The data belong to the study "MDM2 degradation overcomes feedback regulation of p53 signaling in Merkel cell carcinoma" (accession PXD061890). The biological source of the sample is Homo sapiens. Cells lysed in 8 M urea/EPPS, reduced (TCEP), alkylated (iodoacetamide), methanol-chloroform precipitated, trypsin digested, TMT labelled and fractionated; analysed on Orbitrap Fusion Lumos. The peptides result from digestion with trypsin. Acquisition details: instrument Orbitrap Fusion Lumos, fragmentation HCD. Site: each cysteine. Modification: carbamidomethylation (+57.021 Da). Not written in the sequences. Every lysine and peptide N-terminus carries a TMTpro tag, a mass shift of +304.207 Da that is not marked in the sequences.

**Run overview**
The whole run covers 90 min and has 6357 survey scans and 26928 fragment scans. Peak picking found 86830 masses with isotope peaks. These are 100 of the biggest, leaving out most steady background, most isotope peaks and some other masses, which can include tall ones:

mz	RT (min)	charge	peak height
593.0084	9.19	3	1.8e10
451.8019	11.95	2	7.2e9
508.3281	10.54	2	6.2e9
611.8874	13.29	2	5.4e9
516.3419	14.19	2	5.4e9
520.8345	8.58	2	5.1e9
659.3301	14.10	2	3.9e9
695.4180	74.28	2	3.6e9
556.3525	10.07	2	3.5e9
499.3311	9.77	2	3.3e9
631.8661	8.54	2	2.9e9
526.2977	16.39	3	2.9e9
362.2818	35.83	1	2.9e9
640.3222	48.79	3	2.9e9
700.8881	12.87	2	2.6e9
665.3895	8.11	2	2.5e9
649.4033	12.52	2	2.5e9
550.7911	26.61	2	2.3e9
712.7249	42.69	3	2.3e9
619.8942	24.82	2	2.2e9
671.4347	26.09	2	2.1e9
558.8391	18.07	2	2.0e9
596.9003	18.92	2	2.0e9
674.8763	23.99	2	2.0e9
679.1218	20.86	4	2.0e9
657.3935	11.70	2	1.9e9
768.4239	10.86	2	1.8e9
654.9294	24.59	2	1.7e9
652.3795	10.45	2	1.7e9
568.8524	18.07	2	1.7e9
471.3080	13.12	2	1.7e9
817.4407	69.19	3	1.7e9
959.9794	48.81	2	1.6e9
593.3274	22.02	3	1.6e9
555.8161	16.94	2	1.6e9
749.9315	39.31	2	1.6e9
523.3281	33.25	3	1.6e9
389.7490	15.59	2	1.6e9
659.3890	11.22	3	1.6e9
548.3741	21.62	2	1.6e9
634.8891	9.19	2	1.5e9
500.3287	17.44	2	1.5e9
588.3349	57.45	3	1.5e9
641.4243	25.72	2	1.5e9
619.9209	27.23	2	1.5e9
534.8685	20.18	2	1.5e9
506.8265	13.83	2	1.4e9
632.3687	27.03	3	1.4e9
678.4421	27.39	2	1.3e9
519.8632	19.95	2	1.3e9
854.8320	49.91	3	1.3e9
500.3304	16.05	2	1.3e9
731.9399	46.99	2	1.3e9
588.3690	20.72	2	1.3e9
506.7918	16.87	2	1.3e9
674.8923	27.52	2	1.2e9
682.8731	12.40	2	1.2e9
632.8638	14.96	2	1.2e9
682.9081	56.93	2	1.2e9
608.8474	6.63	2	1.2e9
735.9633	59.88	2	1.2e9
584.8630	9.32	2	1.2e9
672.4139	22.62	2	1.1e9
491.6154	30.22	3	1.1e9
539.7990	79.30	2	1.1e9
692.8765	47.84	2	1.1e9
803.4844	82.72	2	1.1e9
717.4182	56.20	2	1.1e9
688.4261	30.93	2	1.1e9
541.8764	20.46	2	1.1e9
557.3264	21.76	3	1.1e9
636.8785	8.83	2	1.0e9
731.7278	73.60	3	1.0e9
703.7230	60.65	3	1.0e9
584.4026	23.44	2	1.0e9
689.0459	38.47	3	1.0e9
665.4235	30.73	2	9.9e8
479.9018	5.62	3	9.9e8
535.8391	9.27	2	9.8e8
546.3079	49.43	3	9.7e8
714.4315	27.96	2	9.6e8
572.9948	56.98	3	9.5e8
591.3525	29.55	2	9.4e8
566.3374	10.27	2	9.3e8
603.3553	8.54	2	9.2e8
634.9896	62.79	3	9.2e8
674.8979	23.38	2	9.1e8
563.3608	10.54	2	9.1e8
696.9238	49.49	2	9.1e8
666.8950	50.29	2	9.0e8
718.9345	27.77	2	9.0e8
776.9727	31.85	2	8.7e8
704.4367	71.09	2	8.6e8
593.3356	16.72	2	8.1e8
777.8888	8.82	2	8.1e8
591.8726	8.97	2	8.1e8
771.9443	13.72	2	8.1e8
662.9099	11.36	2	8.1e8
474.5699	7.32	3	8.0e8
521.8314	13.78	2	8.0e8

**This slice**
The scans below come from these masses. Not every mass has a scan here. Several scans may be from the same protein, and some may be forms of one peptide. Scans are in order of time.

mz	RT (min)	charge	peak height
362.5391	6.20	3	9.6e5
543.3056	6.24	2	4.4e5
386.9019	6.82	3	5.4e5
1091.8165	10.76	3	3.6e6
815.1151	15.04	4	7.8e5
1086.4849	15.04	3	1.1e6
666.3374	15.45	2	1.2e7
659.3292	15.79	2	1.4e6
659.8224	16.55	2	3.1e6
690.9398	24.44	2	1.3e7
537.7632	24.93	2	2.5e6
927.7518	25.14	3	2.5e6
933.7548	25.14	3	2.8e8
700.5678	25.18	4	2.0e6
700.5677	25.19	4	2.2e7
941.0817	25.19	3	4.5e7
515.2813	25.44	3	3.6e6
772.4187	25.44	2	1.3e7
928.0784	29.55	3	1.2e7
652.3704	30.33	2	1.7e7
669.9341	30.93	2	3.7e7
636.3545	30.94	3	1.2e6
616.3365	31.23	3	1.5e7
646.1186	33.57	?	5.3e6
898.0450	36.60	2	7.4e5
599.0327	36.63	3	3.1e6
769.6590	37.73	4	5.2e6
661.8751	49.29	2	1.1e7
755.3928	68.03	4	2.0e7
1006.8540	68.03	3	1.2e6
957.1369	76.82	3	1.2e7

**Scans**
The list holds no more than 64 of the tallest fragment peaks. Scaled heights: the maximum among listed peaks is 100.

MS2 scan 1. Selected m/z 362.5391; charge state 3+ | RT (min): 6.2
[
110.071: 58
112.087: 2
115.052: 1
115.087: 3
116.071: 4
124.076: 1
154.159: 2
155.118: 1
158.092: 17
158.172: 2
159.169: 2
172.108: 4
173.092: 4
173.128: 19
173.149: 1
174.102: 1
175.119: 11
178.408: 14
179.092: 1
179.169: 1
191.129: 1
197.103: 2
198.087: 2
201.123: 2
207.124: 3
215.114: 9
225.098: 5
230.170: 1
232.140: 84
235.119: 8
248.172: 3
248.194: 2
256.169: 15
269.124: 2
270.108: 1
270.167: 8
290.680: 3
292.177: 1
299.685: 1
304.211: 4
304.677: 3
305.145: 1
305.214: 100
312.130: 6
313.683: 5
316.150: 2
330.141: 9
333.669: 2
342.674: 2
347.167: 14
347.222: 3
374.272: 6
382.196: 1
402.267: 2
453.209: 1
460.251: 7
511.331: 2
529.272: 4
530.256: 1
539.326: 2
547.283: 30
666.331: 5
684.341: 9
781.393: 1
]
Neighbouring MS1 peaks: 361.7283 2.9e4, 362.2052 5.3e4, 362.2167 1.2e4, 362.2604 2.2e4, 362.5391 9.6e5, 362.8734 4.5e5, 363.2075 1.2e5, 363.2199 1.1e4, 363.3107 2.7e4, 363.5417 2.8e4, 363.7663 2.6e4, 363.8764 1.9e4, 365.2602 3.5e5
Likeliest peptide: PHSIDGR
How sure: 99%
Protein: Heterogeneous nuclear ribonucleoproteins A2/B1 (HNRNPA2B1, P22626)
Peak annotations: y1 = 175.119; y2 = 232.140; y3 = 347.167; y4 = 460.251; y5 = 547.283; y6 = 684.341; y6++ = 342.674; b1 = 402.267; b2 = 539.326; b2++ = 270.167; b3++ = 313.683; y1-NH3 = 158.092; y2-NH3 = 215.114; y3-NH3 = 330.141; y5-H2O = 529.272; y5-NH3 = 530.256; y6-H2O = 666.331; y6-H2O++ = 333.669; b3-H2O++ = 304.677; a1 = 374.272; a2 = 511.331; int. SI-CO = 173.128; int. HS-CO = 197.103; int. SI = 201.123; int. HS = 225.098; int. SID = 316.150; int. HSID = 453.209; imm(H) = 110.071; imm(R-NH3) = 112.087; whole tag = 305.214

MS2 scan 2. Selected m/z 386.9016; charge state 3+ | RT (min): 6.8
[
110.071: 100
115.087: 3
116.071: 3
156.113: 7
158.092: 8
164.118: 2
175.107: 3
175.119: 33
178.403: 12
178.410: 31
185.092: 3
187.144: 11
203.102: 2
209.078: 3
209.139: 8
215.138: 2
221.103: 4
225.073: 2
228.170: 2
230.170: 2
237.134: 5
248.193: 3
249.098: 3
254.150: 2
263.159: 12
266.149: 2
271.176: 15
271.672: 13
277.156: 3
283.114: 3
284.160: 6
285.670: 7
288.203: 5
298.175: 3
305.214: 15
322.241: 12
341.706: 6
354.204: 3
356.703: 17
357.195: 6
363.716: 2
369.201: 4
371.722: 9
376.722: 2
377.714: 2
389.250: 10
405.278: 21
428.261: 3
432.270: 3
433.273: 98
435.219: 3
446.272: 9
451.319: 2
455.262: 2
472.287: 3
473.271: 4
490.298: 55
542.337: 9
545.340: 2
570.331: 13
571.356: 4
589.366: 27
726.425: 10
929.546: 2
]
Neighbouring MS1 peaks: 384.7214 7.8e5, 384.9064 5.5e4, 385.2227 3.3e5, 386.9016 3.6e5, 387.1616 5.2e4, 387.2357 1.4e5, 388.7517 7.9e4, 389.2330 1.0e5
Likeliest peptide: QHVTTLR
How sure: 99%
Protein: Protein regulator of cytokinesis 1 (PRC1, O43663)
Peak annotations: y1 = 175.119; y2 = 288.203; y3 = 389.250; y4 = 490.298; y5 = 589.366; y6 = 726.425; y6++ = 363.716; b1 = 433.273; b2 = 570.331; b2++ = 285.670; y1-NH3 = 158.092; y2-NH3 = 271.176; y4-H2O = 472.287; y4-NH3 = 473.271; y5-H2O = 571.356; b2-NH3++ = 277.156; b4-H2O++ = 376.722; a1 = 405.278; a2 = 542.337; int. TT-CO = 175.107; int. TT-H2O = 185.092; int. TL-CO = 187.144; int. TT = 203.102; int. HV-CO = 209.139; int. TL = 215.138; int. HV = 237.134; imm(H) = 110.071; whole tag = 305.214

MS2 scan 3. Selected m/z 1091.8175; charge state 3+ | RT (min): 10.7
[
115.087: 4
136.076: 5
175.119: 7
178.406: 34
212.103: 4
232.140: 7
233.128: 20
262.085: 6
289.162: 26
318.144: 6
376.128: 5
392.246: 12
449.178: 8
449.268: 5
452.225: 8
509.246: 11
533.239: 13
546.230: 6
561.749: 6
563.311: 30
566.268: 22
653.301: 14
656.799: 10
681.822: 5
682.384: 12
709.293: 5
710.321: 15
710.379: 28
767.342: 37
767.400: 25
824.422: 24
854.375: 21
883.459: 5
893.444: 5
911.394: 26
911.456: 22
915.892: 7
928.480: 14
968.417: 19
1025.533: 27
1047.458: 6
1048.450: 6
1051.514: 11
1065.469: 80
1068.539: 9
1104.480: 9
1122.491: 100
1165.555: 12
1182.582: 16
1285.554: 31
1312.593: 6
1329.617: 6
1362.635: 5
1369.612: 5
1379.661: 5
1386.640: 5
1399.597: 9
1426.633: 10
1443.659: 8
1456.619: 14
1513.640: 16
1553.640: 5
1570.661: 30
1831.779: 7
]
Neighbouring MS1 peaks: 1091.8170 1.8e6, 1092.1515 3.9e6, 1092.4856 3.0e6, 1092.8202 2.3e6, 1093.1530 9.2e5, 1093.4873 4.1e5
Likeliest peptide: SGNFGGSR(+0.98)NM(+15.99)GGPYGGGNYGPGGSGGSGGYGGR
How sure: 90%
Protein: Heterogeneous nuclear ribonucleoproteins A2/B1 (HNRNPA2B1, P22626)
Peak annotations: y1 = 175.119; y2 = 232.140; y3 = 289.162; y4 = 452.225; y5 = 509.246; y6 = 566.268; y7 = 653.301; y8 = 710.321; y9 = 767.342; y10 = 854.375; y11 = 911.394; y12 = 968.417; y13 = 1065.469; y13++ = 533.239; y14 = 1122.491; y14++ = 561.749; y15 = 1285.554; y16 = 1399.597; y17 = 1456.619; y18 = 1513.640; y19 = 1570.661; y21++ = 915.892; b1 = 392.246; b2 = 449.268; b3 = 563.311; b4 = 710.379; b5 = 767.400; b6 = 824.422; b7 = 911.456; b8 = 1068.539; b9 = 1182.582; b10 = 1329.617; b11 = 1386.640; b12 = 1443.659; y7-H2O++ = 318.144; y13-H2O = 1047.458; y13-NH3 = 1048.450; y14-H2O = 1104.480; y19-NH3 = 1553.640; b7-H2O = 893.444; b8-NH3 = 1051.514; b9-NH3 = 1165.555; b10-NH3 = 1312.593; b10-NH3++ = 656.799; b11-NH3 = 1369.612; b12-CH4SO = 1379.661; b12-NH3 = 1426.633; a4 = 682.384; a7 = 883.459; int. GGP = 212.103; int. NM(+15.99) = 262.085; int. NM(+15.99)GG = 376.128; int. PYGGGN = 546.230; imm(Y) = 136.076

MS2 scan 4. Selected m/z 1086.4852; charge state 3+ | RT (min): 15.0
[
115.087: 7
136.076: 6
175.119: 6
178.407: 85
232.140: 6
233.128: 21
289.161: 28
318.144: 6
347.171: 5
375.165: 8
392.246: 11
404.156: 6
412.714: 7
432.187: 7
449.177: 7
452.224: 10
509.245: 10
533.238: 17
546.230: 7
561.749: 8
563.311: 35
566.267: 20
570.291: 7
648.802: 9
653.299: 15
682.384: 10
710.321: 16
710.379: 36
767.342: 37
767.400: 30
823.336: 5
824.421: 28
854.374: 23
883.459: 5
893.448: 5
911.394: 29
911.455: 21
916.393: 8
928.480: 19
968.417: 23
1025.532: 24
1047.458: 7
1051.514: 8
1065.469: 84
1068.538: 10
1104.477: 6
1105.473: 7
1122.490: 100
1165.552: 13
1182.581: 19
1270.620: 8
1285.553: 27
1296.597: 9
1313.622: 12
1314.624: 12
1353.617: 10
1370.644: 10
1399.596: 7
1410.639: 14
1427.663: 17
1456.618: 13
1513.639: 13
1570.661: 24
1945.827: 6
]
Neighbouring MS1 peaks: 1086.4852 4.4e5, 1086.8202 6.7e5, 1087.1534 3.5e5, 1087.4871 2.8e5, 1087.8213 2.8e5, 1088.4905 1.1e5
Relative to scan 3, the neutral mass is about 16.00 Da lighter. Shared peaks include that scan's y13++, y14, y14++, y15, y16, y17, y18 and y19. Shifted by that mass: scan 3's b10 to 1313.622, b11 to 1370.644, b12 to 1427.663.
Likeliest peptide: SGNFGGSR(+0.98)NMGGPYGGGNYGPGGSGGSGGYGGR
How sure: 90%
Protein: Heterogeneous nuclear ribonucleoproteins A2/B1 (HNRNPA2B1, P22626)
Peak annotations: y1 = 175.119; y2 = 232.140; y3 = 289.161; y4 = 452.224; y5 = 509.245; y6 = 566.267; y7 = 653.299; y8 = 710.321; y9 = 767.342; y10 = 854.374; y11 = 911.394; y12 = 968.417; y13 = 1065.469; y13++ = 533.238; y14 = 1122.490; y14++ = 561.749; y15 = 1285.553; y16 = 1399.596; y17 = 1456.618; y18 = 1513.639; y19 = 1570.661; b1 = 392.246; b3 = 563.311; b4 = 710.379; b5 = 767.400; b6 = 824.421; b7 = 911.455; b8 = 1068.538; b9 = 1182.581; b10 = 1313.622; b11 = 1370.644; b12 = 1427.663; y7-H2O++ = 318.144; y9-H2O++ = 375.165; y13-H2O = 1047.458; y14-H2O = 1104.477; y14-NH3 = 1105.473; b7-H2O = 893.448; b8-NH3 = 1051.514; b9-NH3 = 1165.552; b10-NH3 = 1296.597; b10-NH3++ = 648.802; b11-NH3 = 1353.617; b12-NH3 = 1410.639; a4 = 682.384; a7 = 883.459; int. NYGP = 432.187; int. PYGGGN = 546.230; imm(Y) = 136.076; b10 isotope = 1314.624

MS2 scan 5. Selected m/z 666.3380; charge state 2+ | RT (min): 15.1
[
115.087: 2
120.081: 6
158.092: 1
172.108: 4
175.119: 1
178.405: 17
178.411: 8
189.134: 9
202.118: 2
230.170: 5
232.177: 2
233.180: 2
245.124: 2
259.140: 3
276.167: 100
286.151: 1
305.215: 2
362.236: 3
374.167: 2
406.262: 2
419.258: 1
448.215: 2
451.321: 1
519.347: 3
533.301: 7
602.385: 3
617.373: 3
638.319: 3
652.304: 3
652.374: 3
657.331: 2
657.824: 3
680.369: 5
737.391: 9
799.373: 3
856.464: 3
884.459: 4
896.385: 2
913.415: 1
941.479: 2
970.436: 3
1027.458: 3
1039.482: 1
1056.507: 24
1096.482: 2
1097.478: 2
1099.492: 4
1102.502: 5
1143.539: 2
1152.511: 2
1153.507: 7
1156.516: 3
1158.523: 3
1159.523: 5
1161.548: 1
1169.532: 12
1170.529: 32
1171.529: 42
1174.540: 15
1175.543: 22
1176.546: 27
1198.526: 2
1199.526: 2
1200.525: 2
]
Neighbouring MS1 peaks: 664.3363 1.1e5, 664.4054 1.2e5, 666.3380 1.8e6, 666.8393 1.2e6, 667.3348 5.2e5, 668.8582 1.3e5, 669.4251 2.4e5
Likeliest peptide: GGNFGFGDSR(+14.02)
How sure: 90%
Protein: Heterogeneous nuclear ribonucleoproteins A2/B1 (HNRNPA2B1, P22626)
Peak annotations: y1 = 189.134; y2 = 276.167; y4 = 448.215; y6 = 652.304; y7 = 799.373; y8 = 913.415; y9 = 970.436; b1 = 362.236; b2 = 419.258; b3 = 533.301; b4 = 680.369; b5 = 737.391; b6 = 884.459; b7 = 941.479; b8 = 1056.507; b9 = 1143.539; y1-NH3 = 172.108; y2-NH3 = 259.140; y3-NH3 = 374.167; y8-NH3 = 896.385; b8-NH3 = 1039.482; a4 = 652.374; a6 = 856.464; parent-H2O++ = 657.331; parent-NH3++ = 657.824; imm(F) = 120.081; whole tag = 305.215

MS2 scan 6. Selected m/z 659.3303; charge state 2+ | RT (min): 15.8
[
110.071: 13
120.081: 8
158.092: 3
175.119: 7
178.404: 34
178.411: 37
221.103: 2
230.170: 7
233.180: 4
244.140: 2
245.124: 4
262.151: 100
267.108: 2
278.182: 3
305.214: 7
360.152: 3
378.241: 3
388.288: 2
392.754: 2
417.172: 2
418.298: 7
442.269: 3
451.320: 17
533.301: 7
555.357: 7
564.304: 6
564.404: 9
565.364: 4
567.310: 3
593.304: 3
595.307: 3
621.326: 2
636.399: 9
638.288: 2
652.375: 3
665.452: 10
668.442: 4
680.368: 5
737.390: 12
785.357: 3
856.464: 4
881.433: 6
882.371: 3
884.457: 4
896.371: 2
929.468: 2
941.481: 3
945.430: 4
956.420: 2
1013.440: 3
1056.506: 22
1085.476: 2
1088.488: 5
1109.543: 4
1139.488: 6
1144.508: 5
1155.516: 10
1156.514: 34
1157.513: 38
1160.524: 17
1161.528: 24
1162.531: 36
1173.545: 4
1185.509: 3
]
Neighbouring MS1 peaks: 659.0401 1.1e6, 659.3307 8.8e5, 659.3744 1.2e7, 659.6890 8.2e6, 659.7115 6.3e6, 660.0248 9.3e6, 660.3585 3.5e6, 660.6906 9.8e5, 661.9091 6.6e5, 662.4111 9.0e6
Compared with scan 5, this peptide measures about 14.02 Da lighter. Recurring here: scan 5's b3, b4, b5, b6, b7 and b8. Moved by the same mass: scan 5's y1 to 175.119, y2 to 262.151, y6 to 638.288, y7 to 785.357, y9 to 956.420.
Likeliest peptide: GGNFGFGDSR
How sure: 99%
Protein: Heterogeneous nuclear ribonucleoproteins A2/B1 (HNRNPA2B1, P22626)
Peak annotations: y1 = 175.119; y2 = 262.151; y6 = 638.288; y7 = 785.357; y9 = 956.420; b3 = 533.301; b4 = 680.368; b5 = 737.390; b6 = 884.457; b7 = 941.481; b8 = 1056.506; y1-NH3 = 158.092; y2-H2O = 244.140; y2-NH3 = 245.124; y3-NH3 = 360.152; y4-NH3 = 417.172; y8-NH3 = 882.371; a4 = 652.375; a6 = 856.464; imm(F) = 120.081; whole tag = 305.214

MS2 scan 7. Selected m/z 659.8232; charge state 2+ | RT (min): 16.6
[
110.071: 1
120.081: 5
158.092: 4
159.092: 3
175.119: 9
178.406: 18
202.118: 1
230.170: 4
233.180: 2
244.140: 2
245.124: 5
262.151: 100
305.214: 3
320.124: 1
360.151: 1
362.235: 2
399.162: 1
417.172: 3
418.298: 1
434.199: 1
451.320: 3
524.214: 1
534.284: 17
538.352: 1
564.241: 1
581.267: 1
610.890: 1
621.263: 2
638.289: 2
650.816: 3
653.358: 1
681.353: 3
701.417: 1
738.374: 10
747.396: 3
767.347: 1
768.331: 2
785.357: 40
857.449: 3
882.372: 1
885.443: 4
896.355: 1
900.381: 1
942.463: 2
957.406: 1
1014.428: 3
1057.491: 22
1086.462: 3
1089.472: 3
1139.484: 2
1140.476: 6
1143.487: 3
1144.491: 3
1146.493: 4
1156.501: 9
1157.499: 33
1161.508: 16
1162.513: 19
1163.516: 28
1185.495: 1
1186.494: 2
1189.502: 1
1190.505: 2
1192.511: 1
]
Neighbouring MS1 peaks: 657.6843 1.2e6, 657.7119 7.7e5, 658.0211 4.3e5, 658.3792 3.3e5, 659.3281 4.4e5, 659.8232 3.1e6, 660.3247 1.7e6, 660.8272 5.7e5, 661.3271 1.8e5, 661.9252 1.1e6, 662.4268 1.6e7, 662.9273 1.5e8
Relative to scan 6, this peptide measures about 0.99 Da heavier. Recurring here: scan 6's y1, y2, y6 and y7. Moved by the same mass: that scan's b3 to 534.284, b4 to 681.353, b5 to 738.374, b6 to 885.443, b7 to 942.463.
Likeliest peptide: GGN(+0.98)FGFGDSR
How sure: 99%
Protein: Heterogeneous nuclear ribonucleoproteins A2/B1 (HNRNPA2B1, P22626)
Peak annotations: y1 = 175.119; y2 = 262.151; y4 = 434.199; y5 = 581.267; y6 = 638.289; y7 = 785.357; y8 = 900.381; y9 = 957.406; b1 = 362.235; b3 = 534.284; b4 = 681.353; b5 = 738.374; b6 = 885.443; b7 = 942.463; b8 = 1057.491; y1-NH3 = 158.092; y2-H2O = 244.140; y2-NH3 = 245.124; y3-NH3 = 360.151; y4-NH3 = 417.172; y5-NH3 = 564.241; y6-NH3 = 621.263; y7-H2O = 767.347; y7-NH3 = 768.331; y8-H2O = 882.372; a4 = 653.358; a6 = 857.449; parent-H2O++ = 650.816; int. GN(+0.98)F = 320.124; imm(F) = 120.081; whole tag = 305.214

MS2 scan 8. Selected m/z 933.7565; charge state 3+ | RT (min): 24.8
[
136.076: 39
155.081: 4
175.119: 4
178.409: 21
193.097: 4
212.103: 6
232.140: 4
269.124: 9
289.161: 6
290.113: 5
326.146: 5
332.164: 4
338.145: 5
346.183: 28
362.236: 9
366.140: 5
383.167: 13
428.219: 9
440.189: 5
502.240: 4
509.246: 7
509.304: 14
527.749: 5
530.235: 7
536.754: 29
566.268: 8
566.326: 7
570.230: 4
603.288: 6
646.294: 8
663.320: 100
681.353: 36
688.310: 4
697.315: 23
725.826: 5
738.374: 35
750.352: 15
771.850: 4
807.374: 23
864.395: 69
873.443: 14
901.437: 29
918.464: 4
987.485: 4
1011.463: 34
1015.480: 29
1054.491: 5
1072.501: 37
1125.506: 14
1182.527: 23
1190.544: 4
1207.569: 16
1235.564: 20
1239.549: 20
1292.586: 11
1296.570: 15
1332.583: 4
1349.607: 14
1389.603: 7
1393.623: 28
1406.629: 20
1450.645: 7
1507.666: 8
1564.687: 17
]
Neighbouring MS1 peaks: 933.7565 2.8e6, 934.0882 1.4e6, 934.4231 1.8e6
Likeliest peptide: GFGDGYNGYGGGPGGGNFGGSPGYGGGR
How sure: 99%
Protein: Heterogeneous nuclear ribonucleoproteins A2/B1 (HNRNPA2B1, P22626)
Peak annotations: y1 = 175.119; y2 = 232.140; y3 = 289.161; y4 = 346.183; y5 = 509.246; y6 = 566.268; y7 = 663.320; y7++ = 332.164; y8 = 750.352; y9 = 807.374; y10 = 864.395; y11 = 1011.463; y12 = 1125.506; y13 = 1182.527; y14 = 1239.549; y15 = 1296.570; y16 = 1393.623; y16++ = 697.315; y17 = 1450.645; y17++ = 725.826; y18 = 1507.666; y19 = 1564.687; b1 = 362.236; b2 = 509.304; b3 = 566.326; b4 = 681.353; b5 = 738.374; b6 = 901.437; b7 = 1015.480; b8 = 1072.501; b9 = 1235.564; b10 = 1292.586; b11 = 1349.607; b12 = 1406.629; y7-NH3 = 646.294; y16-H2O++ = 688.310; b8-H2O = 1054.491; b11-NH3 = 1332.583; b12-NH3 = 1389.603; a6 = 873.443; a7 = 987.485; a9 = 1207.569; int. GP = 155.081; int. GGP = 212.103; int. GGGP = 269.124; int. PGGGN = 383.167; int. PGGGNF = 530.235; imm(Y) = 136.076

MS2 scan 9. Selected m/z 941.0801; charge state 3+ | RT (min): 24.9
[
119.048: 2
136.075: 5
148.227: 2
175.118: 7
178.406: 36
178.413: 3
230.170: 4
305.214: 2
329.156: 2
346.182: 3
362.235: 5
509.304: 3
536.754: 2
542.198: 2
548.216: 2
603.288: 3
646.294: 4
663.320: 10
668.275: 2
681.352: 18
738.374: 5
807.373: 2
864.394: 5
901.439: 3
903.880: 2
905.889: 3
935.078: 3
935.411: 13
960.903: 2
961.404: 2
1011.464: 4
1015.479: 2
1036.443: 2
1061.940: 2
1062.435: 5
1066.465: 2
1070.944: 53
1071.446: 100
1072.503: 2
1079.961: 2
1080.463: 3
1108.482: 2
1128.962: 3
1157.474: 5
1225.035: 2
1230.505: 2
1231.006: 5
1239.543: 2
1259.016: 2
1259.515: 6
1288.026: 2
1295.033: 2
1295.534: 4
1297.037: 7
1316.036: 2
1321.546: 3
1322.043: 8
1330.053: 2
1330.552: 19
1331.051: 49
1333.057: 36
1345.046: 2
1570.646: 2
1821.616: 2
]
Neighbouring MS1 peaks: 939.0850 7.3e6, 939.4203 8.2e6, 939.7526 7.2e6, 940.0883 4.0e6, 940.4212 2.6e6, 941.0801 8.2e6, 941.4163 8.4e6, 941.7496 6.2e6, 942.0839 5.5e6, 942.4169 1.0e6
Likeliest peptide: unassigned

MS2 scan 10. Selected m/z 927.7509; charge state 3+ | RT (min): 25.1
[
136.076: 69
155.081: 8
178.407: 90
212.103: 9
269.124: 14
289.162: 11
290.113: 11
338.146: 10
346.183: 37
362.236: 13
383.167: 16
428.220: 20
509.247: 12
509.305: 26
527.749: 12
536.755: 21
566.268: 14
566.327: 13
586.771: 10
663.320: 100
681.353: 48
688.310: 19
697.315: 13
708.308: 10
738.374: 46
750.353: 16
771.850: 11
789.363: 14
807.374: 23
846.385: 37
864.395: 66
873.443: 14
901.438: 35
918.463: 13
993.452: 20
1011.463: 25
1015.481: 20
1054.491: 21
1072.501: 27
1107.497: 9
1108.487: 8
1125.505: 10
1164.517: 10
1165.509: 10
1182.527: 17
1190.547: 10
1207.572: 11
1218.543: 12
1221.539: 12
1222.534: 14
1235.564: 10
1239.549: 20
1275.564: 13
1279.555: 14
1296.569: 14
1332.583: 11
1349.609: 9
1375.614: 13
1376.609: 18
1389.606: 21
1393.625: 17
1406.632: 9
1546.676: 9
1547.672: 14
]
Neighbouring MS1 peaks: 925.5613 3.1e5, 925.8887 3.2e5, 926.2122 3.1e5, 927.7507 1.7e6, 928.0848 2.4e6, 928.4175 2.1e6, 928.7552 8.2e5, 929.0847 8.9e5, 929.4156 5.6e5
Likeliest peptide: unidentified

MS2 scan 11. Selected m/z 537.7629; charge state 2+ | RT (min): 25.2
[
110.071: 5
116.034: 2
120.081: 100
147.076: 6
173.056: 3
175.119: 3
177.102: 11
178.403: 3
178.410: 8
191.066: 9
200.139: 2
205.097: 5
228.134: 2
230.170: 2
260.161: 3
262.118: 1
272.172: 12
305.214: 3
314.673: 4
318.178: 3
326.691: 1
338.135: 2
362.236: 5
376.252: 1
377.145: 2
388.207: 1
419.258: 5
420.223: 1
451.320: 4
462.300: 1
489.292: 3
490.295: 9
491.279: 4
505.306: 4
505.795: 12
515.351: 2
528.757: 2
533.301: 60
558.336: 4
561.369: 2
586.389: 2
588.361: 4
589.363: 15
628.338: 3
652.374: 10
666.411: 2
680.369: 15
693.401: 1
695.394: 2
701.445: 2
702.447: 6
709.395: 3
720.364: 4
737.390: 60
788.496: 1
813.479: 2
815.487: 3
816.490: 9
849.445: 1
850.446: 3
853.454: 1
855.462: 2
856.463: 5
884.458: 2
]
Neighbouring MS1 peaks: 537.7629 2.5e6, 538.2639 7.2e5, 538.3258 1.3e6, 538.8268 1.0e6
Relative to scan 6, this peptide measures about 243.13 Da lighter. Shared peaks include scan 6's b3, b4, b5 and b6.
Likeliest peptide: GGNFGFGD
How sure: 98%
Protein: Heterogeneous nuclear ribonucleoproteins A2/B1 (HNRNPA2B1, P22626)
Peak annotations: y2 = 191.066; y3 = 338.135; b1 = 362.236; b2 = 419.258; b3 = 533.301; b4 = 680.369; b5 = 737.390; b6 = 884.458; y1-H2O = 116.034; y2-H2O = 173.056; y4-H2O = 377.145; b5-NH3 = 720.364; a3 = 505.306; a4 = 652.374; a5 = 709.395; a6 = 856.463; parent-H2O++ = 528.757; int. FG-CO = 177.102; int. FG = 205.097; int. NF = 262.118; imm(F) = 120.081; whole tag = 305.214

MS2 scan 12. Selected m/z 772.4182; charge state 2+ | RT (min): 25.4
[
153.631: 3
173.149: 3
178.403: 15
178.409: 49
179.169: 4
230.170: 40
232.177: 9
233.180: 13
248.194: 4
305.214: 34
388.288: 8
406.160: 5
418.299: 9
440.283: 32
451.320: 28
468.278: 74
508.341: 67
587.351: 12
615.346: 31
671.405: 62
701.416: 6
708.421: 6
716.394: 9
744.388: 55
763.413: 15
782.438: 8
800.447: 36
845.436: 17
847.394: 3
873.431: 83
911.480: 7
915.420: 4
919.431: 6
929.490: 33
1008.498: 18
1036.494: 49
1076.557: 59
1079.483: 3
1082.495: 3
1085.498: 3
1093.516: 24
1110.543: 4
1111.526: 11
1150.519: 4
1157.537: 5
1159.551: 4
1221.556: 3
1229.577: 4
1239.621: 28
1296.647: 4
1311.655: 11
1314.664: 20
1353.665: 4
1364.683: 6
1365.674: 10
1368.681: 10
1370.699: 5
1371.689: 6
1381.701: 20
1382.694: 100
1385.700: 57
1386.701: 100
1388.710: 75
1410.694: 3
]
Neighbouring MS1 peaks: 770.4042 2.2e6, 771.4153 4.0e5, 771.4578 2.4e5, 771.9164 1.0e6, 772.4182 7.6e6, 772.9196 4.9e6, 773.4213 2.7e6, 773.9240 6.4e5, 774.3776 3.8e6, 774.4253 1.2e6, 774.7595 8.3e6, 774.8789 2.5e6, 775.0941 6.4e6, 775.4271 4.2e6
Likeliest peptide: YFEEYGK
How sure: 99%
Protein: Heterogeneous nuclear ribonucleoproteins A2/B1 (HNRNPA2B1, P22626)
Peak annotations: y1 = 451.320; y2 = 508.341; y3 = 671.405; y4 = 800.447; y5 = 929.490; y6 = 1076.557; b1 = 468.278; b2 = 615.346; b3 = 744.388; b4 = 873.431; b5 = 1036.494; b6 = 1093.516; y4-H2O = 782.438; y5-H2O = 911.480; a1 = 440.283; a2 = 587.351; a3 = 716.394; a4 = 845.436; a5 = 1008.498; parent-H2O++ = 763.413; int. FEE = 406.160; whole tag = 305.214

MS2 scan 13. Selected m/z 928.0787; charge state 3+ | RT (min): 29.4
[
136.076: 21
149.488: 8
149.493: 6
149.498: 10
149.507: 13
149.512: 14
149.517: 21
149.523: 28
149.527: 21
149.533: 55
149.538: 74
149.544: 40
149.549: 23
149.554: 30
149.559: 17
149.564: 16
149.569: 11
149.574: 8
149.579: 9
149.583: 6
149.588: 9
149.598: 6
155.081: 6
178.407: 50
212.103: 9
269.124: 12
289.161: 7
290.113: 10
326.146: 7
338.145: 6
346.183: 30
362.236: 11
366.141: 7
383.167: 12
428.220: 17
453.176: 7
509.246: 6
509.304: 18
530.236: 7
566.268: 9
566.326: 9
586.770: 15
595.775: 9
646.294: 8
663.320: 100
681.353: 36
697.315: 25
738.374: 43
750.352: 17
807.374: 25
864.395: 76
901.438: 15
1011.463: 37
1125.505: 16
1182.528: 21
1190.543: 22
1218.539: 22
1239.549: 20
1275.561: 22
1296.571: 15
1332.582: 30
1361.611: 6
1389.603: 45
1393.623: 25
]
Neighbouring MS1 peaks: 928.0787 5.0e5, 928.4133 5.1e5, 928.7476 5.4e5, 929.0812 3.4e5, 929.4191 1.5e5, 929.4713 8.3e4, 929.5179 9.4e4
Against scan 8, the neutral mass is about 17.03 Da lighter. The peaks in common include scan 8's y10, y11, y12, y13, y14, y15, y16 and y16++. Shifted by that mass: that scan's b9 to 1218.539, b10 to 1275.561, b11 to 1332.582, b12 to 1389.603.
Likeliest peptide: GFGDGYN(-17.03)GYGGGPGGGNFGGSPGYGGGR
How sure: 70%
Protein: Heterogeneous nuclear ribonucleoproteins A2/B1 (HNRNPA2B1, P22626), if the peptide is right
Peak annotations: y3 = 289.161; y4 = 346.183; y5 = 509.246; y6 = 566.268; y7 = 663.320; y8 = 750.352; y9 = 807.374; y10 = 864.395; y11 = 1011.463; y12 = 1125.505; y13 = 1182.528; y14 = 1239.549; y15 = 1296.571; y16 = 1393.623; y16++ = 697.315; b1 = 362.236; b2 = 509.304; b3 = 566.326; b4 = 681.353; b5 = 738.374; b6 = 901.438; b9 = 1218.539; b10 = 1275.561; b11 = 1332.582; b12 = 1389.603; y7-NH3 = 646.294; a9 = 1190.543; a12 = 1361.611; int. GP = 155.081; int. GGP = 212.103; int. GGGP = 269.124; int. PGGGN = 383.167; int. PGGGNF = 530.236; imm(Y) = 136.076

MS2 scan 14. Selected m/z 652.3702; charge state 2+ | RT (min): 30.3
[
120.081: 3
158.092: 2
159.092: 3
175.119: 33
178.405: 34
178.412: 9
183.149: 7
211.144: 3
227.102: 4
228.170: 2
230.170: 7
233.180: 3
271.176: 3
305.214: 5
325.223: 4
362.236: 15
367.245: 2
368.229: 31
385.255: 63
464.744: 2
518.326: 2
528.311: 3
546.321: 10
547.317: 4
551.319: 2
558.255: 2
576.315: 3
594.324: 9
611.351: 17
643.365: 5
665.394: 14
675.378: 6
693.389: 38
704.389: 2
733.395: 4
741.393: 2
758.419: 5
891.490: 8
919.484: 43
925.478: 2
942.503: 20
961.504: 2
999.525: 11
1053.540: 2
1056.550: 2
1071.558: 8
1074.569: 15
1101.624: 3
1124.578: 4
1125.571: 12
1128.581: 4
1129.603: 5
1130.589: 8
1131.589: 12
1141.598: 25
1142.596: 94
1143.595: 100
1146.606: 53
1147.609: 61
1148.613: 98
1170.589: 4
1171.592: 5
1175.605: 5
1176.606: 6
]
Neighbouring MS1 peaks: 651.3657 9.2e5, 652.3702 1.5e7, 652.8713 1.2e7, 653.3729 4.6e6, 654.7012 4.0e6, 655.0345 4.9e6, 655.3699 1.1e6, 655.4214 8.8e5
Likeliest peptide: GPSFPEPLR
How sure: 99%
Protein: Uroporphyrinogen decarboxylase (UROD, P06132)
Peak annotations: y1 = 175.119; y3 = 385.255; y5 = 611.351; y6 = 758.419; y8 = 942.503; b1 = 362.236; b3 = 546.321; b4 = 693.389; b6 = 919.484; y1-NH3 = 158.092; y2-NH3 = 271.176; y3-H2O = 367.245; y3-NH3 = 368.229; y5-NH3 = 594.324; y6-NH3 = 741.393; y8-NH3 = 925.478; b3-H2O = 528.311; b4-H2O = 675.378; a3 = 518.326; a4 = 665.394; a6 = 891.490; parent-H2O++ = 643.365; int. PSFPE = 558.255; imm(F) = 120.081; whole tag = 305.214

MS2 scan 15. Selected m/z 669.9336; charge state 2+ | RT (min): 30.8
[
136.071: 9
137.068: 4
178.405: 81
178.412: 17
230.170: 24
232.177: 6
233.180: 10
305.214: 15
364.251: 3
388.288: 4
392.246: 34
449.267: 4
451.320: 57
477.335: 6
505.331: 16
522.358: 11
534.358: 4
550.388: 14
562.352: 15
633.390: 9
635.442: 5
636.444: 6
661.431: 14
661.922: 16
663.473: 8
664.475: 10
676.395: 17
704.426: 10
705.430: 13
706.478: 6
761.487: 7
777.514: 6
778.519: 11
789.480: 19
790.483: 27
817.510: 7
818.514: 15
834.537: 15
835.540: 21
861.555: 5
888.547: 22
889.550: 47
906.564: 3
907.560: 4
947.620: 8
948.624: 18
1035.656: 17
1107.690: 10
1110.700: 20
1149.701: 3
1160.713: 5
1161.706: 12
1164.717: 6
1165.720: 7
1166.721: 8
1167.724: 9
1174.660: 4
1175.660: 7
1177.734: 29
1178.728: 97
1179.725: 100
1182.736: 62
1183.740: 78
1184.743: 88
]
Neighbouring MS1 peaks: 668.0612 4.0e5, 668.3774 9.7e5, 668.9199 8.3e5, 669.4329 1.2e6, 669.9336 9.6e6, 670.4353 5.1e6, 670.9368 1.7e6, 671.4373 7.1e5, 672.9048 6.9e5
Likeliest peptide: SIGNLVK
How sure: 85%
Other contenders: SLGNIVK (prob. 10%)
The I/L forms fit the peaks equally well.
Protein: Retinoblastoma-binding protein 5 (RBBP5, Q15291) (or a close relative)
Peak annotations (first sequence): y1 = 451.320; y2 = 550.388; y3 = 663.473; y4 = 777.514; y5 = 834.537; y6 = 947.620; b1 = 392.246; b2 = 505.331; b3 = 562.352; b4 = 676.395; b5 = 789.480; b6 = 888.547; y5-NH3 = 817.510; a1 = 364.251; a2 = 477.335; a3 = 534.358; a5 = 761.487; whole tag = 305.214

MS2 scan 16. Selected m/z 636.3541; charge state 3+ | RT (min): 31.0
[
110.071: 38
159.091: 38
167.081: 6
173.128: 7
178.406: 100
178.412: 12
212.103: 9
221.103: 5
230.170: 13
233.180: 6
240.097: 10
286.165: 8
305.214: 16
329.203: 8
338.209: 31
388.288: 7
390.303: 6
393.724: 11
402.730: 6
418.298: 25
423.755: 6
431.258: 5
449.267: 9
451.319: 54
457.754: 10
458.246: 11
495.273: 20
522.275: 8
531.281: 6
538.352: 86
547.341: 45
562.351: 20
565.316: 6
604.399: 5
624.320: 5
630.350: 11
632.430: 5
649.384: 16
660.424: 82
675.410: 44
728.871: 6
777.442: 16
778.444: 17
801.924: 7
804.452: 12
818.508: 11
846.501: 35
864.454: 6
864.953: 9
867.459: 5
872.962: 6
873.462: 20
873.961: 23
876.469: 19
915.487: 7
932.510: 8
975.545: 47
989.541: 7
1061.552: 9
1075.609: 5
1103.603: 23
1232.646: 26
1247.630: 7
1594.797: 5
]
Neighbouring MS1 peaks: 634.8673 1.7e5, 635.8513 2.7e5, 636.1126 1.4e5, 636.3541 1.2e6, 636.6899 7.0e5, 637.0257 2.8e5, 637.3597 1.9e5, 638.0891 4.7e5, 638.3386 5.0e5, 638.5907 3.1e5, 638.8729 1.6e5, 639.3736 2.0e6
Likeliest peptide: IELWEQEHSK
How sure: 99%
Protein: Protein regulator of cytokinesis 1 (PRC1, O43663)
Peak annotations: y1 = 451.319; y2 = 538.352; y3 = 675.410; y3++ = 338.209; y4 = 804.452; y4++ = 402.730; y5 = 932.510; y6 = 1061.552; y6++ = 531.281; y7 = 1247.630; y7++ = 624.320; b1 = 418.298; b2 = 547.341; b3 = 660.424; b4 = 846.501; b5 = 975.545; b6 = 1103.603; b7 = 1232.646; b9++ = 728.871; y3-H2O++ = 329.203; y4-H2O++ = 393.724; y5-NH3 = 915.487; y5-H2O++ = 457.754; y5-NH3++ = 458.246; y6-H2O++ = 522.275; a1 = 390.303; a3 = 632.430; a4 = 818.508; a6 = 1075.609; parent-H2O+++ = 630.350; imm(H) = 110.071; imm(W) = 159.091; whole tag = 305.214

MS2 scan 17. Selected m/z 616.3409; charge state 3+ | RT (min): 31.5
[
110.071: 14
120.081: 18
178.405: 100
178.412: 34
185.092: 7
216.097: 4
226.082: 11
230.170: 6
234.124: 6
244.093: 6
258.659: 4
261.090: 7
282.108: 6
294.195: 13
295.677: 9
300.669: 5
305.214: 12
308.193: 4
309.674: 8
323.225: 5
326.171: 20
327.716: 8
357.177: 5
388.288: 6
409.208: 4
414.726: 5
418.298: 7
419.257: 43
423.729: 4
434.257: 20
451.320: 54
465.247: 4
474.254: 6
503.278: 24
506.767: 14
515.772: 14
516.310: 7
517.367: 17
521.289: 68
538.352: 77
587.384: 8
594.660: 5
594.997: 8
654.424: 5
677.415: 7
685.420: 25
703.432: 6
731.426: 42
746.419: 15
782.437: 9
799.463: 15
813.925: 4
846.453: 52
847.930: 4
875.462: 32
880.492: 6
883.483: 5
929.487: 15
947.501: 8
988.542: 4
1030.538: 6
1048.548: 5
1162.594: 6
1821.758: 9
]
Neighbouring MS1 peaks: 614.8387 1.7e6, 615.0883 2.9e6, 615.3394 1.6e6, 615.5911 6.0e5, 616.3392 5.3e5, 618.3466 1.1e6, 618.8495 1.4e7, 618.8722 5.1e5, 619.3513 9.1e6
Likeliest peptide: ESPLDTTNFSK
How sure: 99%
Protein: DNA polymerase iota (POLI, Q9UNA4)
Peak annotations: y1 = 451.320; y2 = 538.352; y3 = 685.420; y4 = 799.463; b1 = 434.257; b2 = 521.289; b4 = 731.426; b5 = 846.453; b6 = 947.501; b7 = 1048.548; b8 = 1162.594; y4-NH3 = 782.437; y5-NH3 = 883.483; b2-H2O = 503.278; b6-H2O = 929.487; b7-H2O = 1030.538; a4 = 703.432; int. SP = 185.092; int. TN = 216.097; int. PLD = 326.171; imm(F) = 120.081; whole tag = 305.214

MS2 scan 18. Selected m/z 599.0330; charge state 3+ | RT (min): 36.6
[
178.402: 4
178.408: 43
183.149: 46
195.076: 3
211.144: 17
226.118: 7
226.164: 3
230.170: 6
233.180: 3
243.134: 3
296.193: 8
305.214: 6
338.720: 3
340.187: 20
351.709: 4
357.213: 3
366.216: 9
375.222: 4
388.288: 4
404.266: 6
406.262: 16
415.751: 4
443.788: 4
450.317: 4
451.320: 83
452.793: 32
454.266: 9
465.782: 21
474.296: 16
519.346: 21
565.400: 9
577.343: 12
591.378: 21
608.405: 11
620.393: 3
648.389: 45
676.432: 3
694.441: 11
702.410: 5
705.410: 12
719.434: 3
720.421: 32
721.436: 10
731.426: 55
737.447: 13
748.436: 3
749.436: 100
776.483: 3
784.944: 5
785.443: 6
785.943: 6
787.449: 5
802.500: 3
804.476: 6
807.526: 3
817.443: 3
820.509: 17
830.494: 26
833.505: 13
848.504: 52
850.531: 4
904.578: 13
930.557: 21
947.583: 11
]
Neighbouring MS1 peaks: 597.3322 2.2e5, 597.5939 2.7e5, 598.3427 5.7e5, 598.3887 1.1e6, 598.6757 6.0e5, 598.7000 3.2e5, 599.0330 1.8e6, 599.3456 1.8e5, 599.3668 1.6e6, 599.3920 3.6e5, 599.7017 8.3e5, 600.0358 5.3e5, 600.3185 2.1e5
Likeliest peptide: TLETVPLER(+0.98)K
How sure: 90%
Protein: Heterogeneous nuclear ribonucleoproteins A2/B1 (HNRNPA2B1, P22626)
Peak annotations: y1 = 451.320; y1++ = 226.164; y2 = 608.405; y3 = 737.447; y4 = 850.531; y5 = 947.583; y5++ = 474.296; b1 = 406.262; b2 = 519.346; b3 = 648.389; b4 = 749.436; b5 = 848.504; y2-NH3 = 591.378; y2-NH3++ = 296.193; y3-H2O = 719.434; y3-NH3 = 720.421; y4-NH3 = 833.505; y5-NH3 = 930.557; y5-NH3++ = 465.782; b4-H2O = 731.426; b5-H2O = 830.494; a3 = 620.393; a4 = 721.436; a5 = 820.509; int. PL-CO = 183.149; int. PL = 211.144; int. LE = 243.134; int. PLE = 340.187; whole tag = 305.214

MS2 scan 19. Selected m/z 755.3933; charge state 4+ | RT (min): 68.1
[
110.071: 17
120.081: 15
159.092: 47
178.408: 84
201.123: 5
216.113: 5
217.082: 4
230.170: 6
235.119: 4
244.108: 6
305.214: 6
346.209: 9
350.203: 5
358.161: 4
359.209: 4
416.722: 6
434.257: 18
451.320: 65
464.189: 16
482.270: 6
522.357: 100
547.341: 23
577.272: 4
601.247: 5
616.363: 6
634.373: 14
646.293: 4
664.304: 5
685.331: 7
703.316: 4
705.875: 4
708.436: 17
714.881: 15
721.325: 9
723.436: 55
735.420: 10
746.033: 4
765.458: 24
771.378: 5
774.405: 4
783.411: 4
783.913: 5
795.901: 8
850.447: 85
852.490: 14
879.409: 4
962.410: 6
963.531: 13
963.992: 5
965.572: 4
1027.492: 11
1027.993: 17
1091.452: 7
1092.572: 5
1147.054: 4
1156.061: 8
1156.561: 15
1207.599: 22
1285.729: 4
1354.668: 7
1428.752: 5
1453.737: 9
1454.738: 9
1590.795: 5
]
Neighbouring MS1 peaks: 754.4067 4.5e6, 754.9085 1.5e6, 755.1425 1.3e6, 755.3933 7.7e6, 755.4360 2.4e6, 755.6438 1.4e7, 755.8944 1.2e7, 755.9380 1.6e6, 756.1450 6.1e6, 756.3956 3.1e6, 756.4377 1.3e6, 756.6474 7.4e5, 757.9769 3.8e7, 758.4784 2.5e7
Likeliest peptide: ELSTDIEDFVHPGHGDLSGWAK
How sure: 99%
Protein: Uracil-DNA glycosylase (UNG, P13051)
Peak annotations: y1 = 451.320; y2 = 522.357; y3 = 708.436; y4 = 765.458; y5 = 852.490; y6 = 965.572; y11 = 1428.752; y11++ = 714.881; y12++ = 783.411; y15++ = 963.992; b1 = 434.257; b2 = 547.341; b3 = 634.373; b4 = 735.420; b5 = 850.447; b6 = 963.531; b7 = 1092.572; b8 = 1207.599; b9 = 1354.668; b10 = 1453.737; b11 = 1590.795; b11++ = 795.901; b16++ = 1027.492; b16+++ = 685.331; b19++ = 1156.061; y3-NH3++ = 346.209; y11-H2O++ = 705.875; y12-H2O++ = 774.405; b3-H2O = 616.363; b19-H2O++ = 1147.054; int. LS = 201.123; int. GW-CO = 216.113; int. TD = 217.082; int. HP = 235.119; int. GW = 244.108; int. DIE = 358.161; int. PGHGD = 464.189; int. PGHGDL = 577.272; imm(H) = 110.071; imm(F) = 120.081; imm(W) = 159.092; whole tag = 305.214; y12++ isotope = 783.913; b16++ isotope = 1027.993; b19++ isotope = 1156.561; b10 isotope = 1454.738

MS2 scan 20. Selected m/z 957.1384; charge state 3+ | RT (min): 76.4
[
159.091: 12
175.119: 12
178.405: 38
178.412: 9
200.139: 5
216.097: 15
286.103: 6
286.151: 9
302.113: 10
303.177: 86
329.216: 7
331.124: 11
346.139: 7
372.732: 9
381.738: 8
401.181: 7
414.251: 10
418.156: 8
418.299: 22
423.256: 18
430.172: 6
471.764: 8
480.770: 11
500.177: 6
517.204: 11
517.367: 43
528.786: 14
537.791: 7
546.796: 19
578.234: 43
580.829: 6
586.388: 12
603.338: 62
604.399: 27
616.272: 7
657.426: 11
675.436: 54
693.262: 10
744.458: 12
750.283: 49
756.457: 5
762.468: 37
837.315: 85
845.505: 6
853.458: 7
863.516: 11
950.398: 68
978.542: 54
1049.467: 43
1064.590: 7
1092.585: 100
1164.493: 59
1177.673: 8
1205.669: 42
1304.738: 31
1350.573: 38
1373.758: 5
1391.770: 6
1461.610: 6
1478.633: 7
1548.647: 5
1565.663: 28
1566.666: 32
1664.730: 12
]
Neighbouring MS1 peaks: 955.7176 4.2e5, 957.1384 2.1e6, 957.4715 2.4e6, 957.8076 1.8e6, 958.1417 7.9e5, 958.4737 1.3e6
Likeliest peptide: LVSASTDNIVSQWDVLSGDCDQR
How sure: 99%
Protein: Retinoblastoma-binding protein 5 (RBBP5, Q15291)
Peak annotations: y1 = 175.119; y2 = 303.177; y4 = 578.234; y5 = 693.262; y6 = 750.283; y7 = 837.315; y8 = 950.398; y9 = 1049.467; y10 = 1164.493; y11 = 1350.573; y12 = 1478.633; y13 = 1565.663; y14 = 1664.730; b1 = 418.299; b2 = 517.367; b3 = 604.399; b4 = 675.436; b5 = 762.468; b6 = 863.516; b7 = 978.542; b8 = 1092.585; b9 = 1205.669; b10 = 1304.738; b11 = 1391.770; y2-NH3 = 286.151; y3-NH3 = 401.181; y12-NH3 = 1461.610; y13-NH3 = 1548.647; b3-H2O = 586.388; b4-H2O = 657.426; b5-H2O = 744.458; b6-H2O = 845.505; b11-H2O = 1373.758; a8 = 1064.590; a9 = 1177.673; int. SQ = 216.097; int. WD = 302.113; int. TDN = 331.124; int. STDN = 418.156; int. QWD = 430.172; int. SQWD = 517.204; imm(W) = 159.091; y13 isotope = 1566.666

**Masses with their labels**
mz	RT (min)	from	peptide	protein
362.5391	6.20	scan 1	PHSIDGR	HNRNPA2B1
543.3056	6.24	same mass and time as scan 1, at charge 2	PHSIDGR	HNRNPA2B1
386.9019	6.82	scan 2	QHVTTLR	PRC1
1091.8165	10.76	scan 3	SGNFGGSR(+0.98)NM(+15.99)GGPYGGGNYGPGGSGGSGGYGGR	HNRNPA2B1
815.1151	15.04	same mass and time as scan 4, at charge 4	SGNFGGSR(+0.98)NMGGPYGGGNYGPGGSGGSGGYGGR	HNRNPA2B1
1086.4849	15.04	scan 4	SGNFGGSR(+0.98)NMGGPYGGGNYGPGGSGGSGGYGGR	HNRNPA2B1
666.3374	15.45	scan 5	GGNFGFGDSR(+14.02)	HNRNPA2B1
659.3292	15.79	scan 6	GGNFGFGDSR	HNRNPA2B1
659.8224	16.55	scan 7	GGN(+0.98)FGFGDSR	HNRNPA2B1
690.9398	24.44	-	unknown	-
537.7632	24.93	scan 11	GGNFGFGD	HNRNPA2B1
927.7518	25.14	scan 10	unknown	-
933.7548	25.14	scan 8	GFGDGYNGYGGGPGGGNFGGSPGYGGGR	HNRNPA2B1
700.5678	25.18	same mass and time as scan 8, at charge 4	GFGDGYNGYGGGPGGGNFGGSPGYGGGR	HNRNPA2B1
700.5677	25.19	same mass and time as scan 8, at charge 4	GFGDGYNGYGGGPGGGNFGGSPGYGGGR	HNRNPA2B1
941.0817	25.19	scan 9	unknown	-
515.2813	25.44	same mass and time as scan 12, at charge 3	YFEEYGK	HNRNPA2B1
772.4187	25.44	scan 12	YFEEYGK	HNRNPA2B1
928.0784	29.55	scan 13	GFGDGYN(-17.03)GYGGGPGGGNFGGSPGYGGGR (uncertain)	HNRNPA2B1, if the peptide is right
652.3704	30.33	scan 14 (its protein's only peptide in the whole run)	GPSFPEPLR	UROD (rests on one peptide)
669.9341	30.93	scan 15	SIGNLVK	RBBP5 (or a close relative)
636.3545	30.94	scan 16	IELWEQEHSK	PRC1
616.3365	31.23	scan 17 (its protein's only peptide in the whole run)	ESPLDTTNFSK	POLI (rests on one peptide)
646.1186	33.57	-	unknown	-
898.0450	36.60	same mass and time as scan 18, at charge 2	TLETVPLER(+0.98)K	HNRNPA2B1
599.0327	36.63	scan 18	TLETVPLER(+0.98)K	HNRNPA2B1
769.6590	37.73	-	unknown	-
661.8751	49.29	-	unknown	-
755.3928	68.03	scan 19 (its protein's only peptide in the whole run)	ELSTDIEDFVHPGHGDLSGWAK	UNG (rests on one peptide)
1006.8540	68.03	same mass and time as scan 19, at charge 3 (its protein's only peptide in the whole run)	ELSTDIEDFVHPGHGDLSGWAK	UNG (rests on one peptide)
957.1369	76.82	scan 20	LVSASTDNIVSQWDVLSGDCDQR	RBBP5

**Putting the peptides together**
- Scans 1, 3, 4, 5, 6, 7, 8, 11, 12 and 18: 7 peptides of Heterogeneous nuclear ribonucleoproteins A2/B1 (HNRNPA2B1, P22626). These scans cover residues 4-13, 83-89, 131-137, 204-213, 239-266 and 318-350 of its 353 residues. Scan 13 may belong here too.
- Scans 2 and 16: 2 peptides of Protein regulator of cytokinesis 1 (PRC1, O43663). These scans cover residues 158-164 and 410-419 of its 620 residues.
- Scans 15 and 20: 2 peptides of Retinoblastoma-binding protein 5 (RBBP5, Q15291). These scans cover residues 81-103 and 282-288 of its 538 residues. 1 of the peptides could also come from a close relative.